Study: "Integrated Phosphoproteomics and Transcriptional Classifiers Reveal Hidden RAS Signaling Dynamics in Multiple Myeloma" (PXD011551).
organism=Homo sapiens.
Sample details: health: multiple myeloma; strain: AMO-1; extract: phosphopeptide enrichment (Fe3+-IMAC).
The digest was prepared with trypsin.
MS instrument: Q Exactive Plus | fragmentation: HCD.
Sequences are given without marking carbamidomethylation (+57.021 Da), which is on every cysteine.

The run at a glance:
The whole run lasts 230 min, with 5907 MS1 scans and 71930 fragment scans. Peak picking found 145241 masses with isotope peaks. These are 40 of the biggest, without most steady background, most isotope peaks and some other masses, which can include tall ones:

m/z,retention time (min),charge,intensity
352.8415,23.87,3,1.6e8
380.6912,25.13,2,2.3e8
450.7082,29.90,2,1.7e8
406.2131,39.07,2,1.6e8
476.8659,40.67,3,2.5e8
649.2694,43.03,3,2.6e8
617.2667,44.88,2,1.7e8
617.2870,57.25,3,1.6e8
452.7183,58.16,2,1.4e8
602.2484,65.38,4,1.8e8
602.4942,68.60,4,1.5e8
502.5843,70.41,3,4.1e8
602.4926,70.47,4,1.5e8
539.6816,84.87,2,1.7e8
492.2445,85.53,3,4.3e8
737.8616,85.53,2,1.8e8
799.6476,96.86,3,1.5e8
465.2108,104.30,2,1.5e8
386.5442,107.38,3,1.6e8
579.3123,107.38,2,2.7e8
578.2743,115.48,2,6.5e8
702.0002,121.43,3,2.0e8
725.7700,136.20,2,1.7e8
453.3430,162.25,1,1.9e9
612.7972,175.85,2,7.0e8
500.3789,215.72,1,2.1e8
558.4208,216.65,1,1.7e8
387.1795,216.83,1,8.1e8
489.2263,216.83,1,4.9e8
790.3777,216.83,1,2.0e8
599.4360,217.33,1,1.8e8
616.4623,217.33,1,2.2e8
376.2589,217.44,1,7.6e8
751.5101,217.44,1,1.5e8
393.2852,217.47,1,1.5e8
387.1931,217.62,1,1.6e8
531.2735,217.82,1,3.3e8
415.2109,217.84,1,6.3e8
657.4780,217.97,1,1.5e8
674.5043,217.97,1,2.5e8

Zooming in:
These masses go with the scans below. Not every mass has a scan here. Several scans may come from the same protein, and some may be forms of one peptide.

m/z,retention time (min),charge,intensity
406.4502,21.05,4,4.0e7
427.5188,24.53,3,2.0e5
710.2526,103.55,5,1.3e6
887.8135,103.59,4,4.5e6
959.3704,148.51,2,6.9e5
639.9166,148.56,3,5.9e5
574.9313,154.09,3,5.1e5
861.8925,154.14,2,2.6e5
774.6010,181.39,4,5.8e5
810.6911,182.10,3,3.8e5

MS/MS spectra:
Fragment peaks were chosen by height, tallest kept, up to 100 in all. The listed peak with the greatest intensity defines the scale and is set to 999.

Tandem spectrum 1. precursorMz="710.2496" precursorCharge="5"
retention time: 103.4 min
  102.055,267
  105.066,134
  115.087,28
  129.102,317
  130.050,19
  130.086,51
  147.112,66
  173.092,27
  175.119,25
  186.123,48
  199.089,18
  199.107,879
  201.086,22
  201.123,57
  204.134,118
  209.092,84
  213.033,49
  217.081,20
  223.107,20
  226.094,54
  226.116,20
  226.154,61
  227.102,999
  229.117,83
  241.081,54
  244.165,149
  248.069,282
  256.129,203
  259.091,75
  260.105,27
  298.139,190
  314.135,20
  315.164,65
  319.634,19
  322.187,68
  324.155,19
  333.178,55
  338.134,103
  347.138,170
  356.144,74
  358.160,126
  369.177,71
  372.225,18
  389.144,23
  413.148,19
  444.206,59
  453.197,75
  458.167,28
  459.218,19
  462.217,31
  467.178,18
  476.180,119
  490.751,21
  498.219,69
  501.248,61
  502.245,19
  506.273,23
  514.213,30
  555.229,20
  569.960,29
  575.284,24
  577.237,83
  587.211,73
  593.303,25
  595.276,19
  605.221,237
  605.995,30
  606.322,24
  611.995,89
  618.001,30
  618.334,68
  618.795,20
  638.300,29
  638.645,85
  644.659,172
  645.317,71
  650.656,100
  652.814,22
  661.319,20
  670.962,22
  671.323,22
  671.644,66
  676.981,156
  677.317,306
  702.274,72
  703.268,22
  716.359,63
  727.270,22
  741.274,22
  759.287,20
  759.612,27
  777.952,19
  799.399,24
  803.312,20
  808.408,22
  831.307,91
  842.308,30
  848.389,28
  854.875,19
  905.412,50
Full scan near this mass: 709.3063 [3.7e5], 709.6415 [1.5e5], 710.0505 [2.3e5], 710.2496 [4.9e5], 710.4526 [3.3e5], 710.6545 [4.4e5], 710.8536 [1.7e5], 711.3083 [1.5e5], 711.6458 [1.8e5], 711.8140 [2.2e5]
Rank 1: no peptide assigned

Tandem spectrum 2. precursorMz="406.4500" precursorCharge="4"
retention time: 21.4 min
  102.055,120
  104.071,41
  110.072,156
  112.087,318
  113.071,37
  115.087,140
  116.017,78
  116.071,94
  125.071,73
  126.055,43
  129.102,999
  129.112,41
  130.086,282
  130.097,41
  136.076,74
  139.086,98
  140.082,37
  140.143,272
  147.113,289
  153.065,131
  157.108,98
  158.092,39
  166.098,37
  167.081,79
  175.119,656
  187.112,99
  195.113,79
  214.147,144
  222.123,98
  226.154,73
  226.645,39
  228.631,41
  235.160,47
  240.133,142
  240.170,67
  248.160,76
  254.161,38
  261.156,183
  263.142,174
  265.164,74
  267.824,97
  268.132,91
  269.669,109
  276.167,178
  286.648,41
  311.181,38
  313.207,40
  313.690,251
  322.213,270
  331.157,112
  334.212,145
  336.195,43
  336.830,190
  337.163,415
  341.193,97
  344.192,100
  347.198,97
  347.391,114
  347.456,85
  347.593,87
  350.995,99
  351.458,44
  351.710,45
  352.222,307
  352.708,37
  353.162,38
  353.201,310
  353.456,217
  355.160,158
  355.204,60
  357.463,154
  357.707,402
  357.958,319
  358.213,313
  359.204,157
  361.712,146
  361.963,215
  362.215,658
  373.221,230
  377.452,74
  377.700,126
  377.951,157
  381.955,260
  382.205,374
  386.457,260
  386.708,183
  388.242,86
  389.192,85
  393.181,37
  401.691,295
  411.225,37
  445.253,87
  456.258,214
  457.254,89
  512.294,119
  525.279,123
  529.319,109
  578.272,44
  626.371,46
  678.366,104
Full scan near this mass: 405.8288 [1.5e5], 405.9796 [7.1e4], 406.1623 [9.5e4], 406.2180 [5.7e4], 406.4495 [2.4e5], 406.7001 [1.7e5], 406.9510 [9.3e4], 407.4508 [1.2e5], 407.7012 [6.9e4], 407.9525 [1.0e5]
Rank 1: unassigned

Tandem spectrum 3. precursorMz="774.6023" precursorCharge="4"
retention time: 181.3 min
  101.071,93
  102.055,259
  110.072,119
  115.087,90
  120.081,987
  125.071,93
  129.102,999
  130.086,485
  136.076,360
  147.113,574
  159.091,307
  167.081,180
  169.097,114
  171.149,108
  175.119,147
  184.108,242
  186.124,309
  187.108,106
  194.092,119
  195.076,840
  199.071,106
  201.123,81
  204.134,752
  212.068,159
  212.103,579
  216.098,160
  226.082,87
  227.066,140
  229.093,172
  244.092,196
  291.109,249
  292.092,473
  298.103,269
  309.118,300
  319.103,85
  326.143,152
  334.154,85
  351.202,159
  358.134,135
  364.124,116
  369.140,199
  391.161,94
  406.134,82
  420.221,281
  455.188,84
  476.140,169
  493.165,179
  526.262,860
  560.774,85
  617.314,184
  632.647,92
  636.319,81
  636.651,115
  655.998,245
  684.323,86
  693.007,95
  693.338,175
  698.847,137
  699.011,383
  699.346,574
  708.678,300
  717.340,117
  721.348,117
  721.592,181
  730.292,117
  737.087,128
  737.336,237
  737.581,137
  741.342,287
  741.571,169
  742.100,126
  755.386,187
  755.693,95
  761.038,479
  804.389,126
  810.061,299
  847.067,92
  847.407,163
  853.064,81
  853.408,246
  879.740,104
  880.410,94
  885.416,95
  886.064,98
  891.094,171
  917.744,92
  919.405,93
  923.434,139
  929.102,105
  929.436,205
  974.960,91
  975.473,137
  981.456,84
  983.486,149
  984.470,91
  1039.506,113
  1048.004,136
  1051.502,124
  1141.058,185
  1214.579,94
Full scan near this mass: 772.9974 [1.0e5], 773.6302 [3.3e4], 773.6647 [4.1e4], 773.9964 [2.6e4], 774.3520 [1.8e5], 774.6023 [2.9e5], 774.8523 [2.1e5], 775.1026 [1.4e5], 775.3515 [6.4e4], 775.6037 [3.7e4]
Rank 1: NPNNEFWEANRDIYLS[Phospho]PDRTGSSFGK at M+1
Chance of being right: 95%
Protein: U2 small nuclear ribonucleoprotein auxiliary factor 35 kDa subunit-related protein 2 (ZRSR2, Q15696)
Peak assignments: Imm-E 102.055, Imm-F 120.081, y1-18 129.102, y1-17 130.086, Imm-Y 136.076, y1 147.113, Imm-W 159.091, a2 184.108, y2-18 186.124, y2-17 187.108, b2-18 194.092, b2-17 195.076, y2 204.134, b2 212.103, int(NE-28) 216.098, int(NE-18) 226.082, int(NN) 229.093, int(NE) 244.092, b3-17 309.118, b3 326.143, int(FW) 334.154, y3 351.202, int(NNE) 358.134, int(NEF) 391.161, y8^2 420.221, int(PNNE) 455.188, int(LS[Phospho]PD) 493.165, y10^2 526.262, y11-98^2 560.774, y12-98^2 617.314, y13-98^2 698.847, y13-98^2 isotope 699.346, y14-98^2 755.386, y18-98^2 983.486, y19-98^2 1048.004, y20-98^2 1141.058, y21-98^2 1214.579

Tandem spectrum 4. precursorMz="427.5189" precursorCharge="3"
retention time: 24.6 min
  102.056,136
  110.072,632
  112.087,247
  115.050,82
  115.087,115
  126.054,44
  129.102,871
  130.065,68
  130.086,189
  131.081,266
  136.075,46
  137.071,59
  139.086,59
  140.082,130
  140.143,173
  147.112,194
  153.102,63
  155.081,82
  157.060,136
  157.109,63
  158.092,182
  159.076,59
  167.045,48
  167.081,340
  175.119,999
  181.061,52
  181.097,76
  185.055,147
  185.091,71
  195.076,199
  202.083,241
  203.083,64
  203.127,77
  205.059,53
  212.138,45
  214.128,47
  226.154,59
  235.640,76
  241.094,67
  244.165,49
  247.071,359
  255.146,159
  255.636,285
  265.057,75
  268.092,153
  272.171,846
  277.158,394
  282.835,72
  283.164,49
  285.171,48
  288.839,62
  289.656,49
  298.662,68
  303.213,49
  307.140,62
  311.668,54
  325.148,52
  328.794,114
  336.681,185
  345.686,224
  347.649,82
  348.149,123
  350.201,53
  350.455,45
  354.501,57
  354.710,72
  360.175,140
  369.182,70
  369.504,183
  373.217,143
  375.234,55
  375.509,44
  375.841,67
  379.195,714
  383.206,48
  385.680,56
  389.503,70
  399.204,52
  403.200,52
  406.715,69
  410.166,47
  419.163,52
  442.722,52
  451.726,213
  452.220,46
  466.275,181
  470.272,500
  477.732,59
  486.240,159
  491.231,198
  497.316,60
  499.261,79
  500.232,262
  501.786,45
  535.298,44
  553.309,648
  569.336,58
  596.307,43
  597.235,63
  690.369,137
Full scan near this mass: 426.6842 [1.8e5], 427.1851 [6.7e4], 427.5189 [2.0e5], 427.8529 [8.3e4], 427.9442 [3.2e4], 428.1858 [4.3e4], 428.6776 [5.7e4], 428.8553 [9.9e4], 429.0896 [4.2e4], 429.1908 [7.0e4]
Rank 1: NPS[Phospho]PDHSYKR
Chance of being right: 99%
Protein: U2 small nuclear ribonucleoprotein auxiliary factor 35 kDa subunit-related protein 2 (ZRSR2, Q15696)
Peak assignments: Imm-H 110.072, Imm-R-17 112.087, Imm-Y 136.075, y1-18 157.109, y1-17 158.092, y1 175.119, b2-17 195.076, y4^2 277.158, y2 303.213, y5-18^2 336.681, y5^2 345.686, int(SYK) 379.195, y9^3 389.503, y6^2 403.200, y7-18^2 442.722, y7^2 451.726, y3 466.275, y8-98^2 486.240, y4-18 535.298, y4 553.309, y5 690.369

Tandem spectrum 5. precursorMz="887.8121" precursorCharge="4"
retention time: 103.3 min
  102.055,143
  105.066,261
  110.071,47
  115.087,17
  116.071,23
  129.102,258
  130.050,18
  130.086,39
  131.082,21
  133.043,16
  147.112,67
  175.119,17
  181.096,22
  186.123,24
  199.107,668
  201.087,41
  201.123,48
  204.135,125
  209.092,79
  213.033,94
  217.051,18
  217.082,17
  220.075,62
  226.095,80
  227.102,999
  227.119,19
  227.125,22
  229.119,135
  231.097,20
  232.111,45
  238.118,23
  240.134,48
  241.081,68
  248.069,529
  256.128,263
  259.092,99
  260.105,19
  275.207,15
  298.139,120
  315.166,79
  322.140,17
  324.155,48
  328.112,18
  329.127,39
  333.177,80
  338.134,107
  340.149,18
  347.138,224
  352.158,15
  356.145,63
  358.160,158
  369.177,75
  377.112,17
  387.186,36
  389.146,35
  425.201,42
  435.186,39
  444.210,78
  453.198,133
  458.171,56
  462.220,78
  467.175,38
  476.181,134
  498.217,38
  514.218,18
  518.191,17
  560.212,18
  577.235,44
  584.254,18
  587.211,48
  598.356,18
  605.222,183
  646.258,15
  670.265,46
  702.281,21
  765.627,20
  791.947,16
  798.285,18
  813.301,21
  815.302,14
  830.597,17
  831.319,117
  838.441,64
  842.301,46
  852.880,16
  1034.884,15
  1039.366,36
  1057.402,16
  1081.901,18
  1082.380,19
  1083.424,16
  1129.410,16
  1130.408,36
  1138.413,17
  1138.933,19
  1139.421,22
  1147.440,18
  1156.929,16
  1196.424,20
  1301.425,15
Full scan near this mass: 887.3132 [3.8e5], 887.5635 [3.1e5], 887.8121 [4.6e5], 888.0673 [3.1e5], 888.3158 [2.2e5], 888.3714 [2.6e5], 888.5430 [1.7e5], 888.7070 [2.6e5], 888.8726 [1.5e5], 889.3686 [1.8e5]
Rank 1: none found

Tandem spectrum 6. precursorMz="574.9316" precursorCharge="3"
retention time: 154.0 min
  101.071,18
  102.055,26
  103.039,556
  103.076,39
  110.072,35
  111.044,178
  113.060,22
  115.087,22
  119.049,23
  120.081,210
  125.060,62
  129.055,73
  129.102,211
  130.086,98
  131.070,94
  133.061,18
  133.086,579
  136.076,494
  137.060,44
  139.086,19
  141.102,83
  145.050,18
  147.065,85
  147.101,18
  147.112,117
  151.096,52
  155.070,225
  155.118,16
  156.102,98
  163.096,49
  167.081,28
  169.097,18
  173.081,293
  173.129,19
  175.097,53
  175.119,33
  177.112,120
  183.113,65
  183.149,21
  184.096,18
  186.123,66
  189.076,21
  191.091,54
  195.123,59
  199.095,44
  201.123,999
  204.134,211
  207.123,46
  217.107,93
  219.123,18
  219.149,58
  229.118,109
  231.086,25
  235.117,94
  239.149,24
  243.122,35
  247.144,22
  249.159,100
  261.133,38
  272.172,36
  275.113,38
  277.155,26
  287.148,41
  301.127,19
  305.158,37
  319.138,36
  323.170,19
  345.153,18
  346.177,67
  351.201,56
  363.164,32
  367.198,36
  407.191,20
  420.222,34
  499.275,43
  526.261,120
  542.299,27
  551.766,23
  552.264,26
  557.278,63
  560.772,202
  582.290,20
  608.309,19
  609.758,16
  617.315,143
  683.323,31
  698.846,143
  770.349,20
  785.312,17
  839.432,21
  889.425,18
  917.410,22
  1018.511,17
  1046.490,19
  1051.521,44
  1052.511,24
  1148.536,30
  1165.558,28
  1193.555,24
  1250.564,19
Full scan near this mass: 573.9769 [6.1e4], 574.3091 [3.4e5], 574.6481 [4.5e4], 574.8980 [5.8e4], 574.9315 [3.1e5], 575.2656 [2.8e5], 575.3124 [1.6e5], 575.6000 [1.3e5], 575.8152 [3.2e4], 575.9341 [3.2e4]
Rank 1: DIYLS[Phospho]PDRTGSSFGK
Chance of being right: 99%
Protein: U2 small nuclear ribonucleoprotein auxiliary factor 35 kDa subunit-related protein 2 (ZRSR2, Q15696)
Peak assignments: Imm-F 120.081, y1-18 129.102, y1-17 130.086, Imm-Y 136.076, y1 147.112, y2-18 186.123, a2 201.123, y2 204.134, b2 229.118, y3 351.201, y8^2 420.222, y10^2 526.261, y11-98^2 560.772, y6 582.290, y11^2 609.758, y12-98^2 617.315, y13-98^2 698.846, y8 839.432, y10 1051.521

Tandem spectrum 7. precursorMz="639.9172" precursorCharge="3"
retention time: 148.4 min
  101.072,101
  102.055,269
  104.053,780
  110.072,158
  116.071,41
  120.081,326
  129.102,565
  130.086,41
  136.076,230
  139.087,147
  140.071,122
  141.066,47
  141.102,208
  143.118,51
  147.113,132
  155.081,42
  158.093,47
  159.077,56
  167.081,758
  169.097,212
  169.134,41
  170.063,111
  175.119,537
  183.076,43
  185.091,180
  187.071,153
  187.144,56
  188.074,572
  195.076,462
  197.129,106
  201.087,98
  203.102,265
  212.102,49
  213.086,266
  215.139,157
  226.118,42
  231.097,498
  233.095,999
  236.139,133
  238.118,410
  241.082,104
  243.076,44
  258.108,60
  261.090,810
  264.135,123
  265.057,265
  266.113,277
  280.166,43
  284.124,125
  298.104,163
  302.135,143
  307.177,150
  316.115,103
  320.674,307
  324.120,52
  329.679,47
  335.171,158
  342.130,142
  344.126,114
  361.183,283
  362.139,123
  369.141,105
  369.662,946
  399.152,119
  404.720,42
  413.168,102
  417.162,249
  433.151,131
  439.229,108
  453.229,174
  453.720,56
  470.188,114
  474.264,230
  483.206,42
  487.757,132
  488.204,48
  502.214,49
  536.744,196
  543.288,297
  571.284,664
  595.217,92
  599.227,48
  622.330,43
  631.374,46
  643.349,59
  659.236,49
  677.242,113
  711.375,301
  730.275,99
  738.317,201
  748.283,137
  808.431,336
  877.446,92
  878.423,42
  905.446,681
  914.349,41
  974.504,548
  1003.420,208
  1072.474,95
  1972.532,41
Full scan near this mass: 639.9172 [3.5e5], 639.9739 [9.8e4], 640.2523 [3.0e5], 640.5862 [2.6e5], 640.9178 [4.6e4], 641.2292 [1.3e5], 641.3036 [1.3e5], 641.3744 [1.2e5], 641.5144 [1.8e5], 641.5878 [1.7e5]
Rank 1: METEADAPS[Phospho]PAPS[Phospho]LGER
Chance of being right: 99%
Protein: Chromodomain-helicase-DNA-binding protein 3 (CHD3, Q12873)
Peak assignments: Imm-E 102.055, Imm-M 104.053, y1-17 158.093, y1 175.119, a2 233.095, int(ADA) 258.108, b2 261.090, int(DAP) 284.124, int(EAD-18) 298.104, int(TEA) 302.135, int(EAD) 316.115, y6-98^2 320.674, b3-18 344.126, y3 361.183, b3 362.139, y6^2 369.662, y8-98^2 404.720, int(TEAD) 417.162, int(APS[Phospho]P) 433.151, y4 474.264, y10-98^2 536.744, y5-98 543.288, b6-18 659.236, b6 677.242, y7-98 711.375, b7-18 730.275, y6 738.317, b7 748.283, y8-98 808.431, b9-98 914.349, y10-98 1072.474

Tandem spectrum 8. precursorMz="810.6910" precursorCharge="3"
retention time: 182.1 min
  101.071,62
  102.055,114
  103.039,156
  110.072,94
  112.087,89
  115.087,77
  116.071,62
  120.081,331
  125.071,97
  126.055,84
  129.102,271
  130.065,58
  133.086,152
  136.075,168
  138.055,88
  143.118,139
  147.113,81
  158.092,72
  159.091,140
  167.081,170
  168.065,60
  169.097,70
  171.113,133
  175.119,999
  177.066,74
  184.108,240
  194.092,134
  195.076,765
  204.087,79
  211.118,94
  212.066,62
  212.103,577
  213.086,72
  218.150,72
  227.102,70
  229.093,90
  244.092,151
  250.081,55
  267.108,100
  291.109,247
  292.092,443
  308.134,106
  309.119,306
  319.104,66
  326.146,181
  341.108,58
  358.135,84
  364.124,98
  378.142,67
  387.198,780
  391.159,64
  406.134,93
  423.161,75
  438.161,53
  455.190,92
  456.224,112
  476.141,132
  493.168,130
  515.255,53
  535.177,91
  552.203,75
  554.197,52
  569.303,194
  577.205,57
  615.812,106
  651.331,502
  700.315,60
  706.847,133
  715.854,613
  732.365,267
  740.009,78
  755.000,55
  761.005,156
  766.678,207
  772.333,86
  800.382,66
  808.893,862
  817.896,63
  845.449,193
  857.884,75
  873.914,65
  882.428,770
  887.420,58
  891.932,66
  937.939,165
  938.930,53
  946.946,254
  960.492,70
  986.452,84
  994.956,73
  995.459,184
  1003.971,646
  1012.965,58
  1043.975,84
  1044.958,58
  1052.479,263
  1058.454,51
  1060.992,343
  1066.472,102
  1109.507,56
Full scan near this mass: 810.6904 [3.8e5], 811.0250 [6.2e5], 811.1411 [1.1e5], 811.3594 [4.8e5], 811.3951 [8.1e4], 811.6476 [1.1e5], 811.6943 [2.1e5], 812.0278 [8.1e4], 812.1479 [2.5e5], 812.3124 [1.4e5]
Rank 1: NPNNEFWEANRDIYLS[Phospho]PDR
Chance of being right: 99%
Protein: U2 small nuclear ribonucleoprotein auxiliary factor 35 kDa subunit-related protein 2 (ZRSR2, Q15696)
Peak assignments: Imm-E 102.055, Imm-R-17 112.087, Imm-F 120.081, Imm-Y 136.075, y1-17 158.092, Imm-W 159.091, y1 175.119, a2 184.108, b2-18 194.092, b2-17 195.076, b2 212.103, int(PD) 213.086, int(NN) 229.093, int(NE) 244.092, b3-18 308.134, b3-17 309.119, b3 326.146, int(NNE) 358.135, int(LS[Phospho]P) 378.142, y3 387.198, int(NEF) 391.159, b4-17 423.161, int(PNNE) 455.190, y4-98 456.224, int(LS[Phospho]PD) 493.168, b5-17 552.203, y4 554.197, y5-98 569.303, y10-98^2 615.812, y11-98^2 651.331, y11^2 700.315, y12-98^2 715.854, y6-98 732.365, y13-98^2 808.893, y7-98 845.449, y13^2 857.884, y14-98^2 882.428, b15^2 938.930, y15-98^2 946.946, y16-98^2 1003.971, y8 1058.454, y17-98^2 1060.992

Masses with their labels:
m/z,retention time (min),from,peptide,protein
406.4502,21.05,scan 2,unknown,-
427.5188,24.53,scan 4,NPS[Phospho]PDHSYKR,ZRSR2
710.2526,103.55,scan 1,unknown,-
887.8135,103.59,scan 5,unknown,-
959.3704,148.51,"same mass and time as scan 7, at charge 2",METEADAPS[Phospho]PAPS[Phospho]LGER,CHD3
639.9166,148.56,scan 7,METEADAPS[Phospho]PAPS[Phospho]LGER,CHD3
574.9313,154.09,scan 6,DIYLS[Phospho]PDRTGSSFGK,ZRSR2
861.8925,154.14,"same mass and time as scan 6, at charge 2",DIYLS[Phospho]PDRTGSSFGK,ZRSR2
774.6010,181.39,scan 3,NPNNEFWEANRDIYLS[Phospho]PDRTGSSFGK at M+1,ZRSR2
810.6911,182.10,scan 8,NPNNEFWEANRDIYLS[Phospho]PDR,ZRSR2

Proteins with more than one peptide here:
- Scans 3, 4, 6 and 8: 4 peptides of U2 small nuclear ribonucleoprotein auxiliary factor 35 kDa subunit-related protein 2 (ZRSR2, Q15696). These scans cover residues 334-359 and 382-391 of its 482 residues.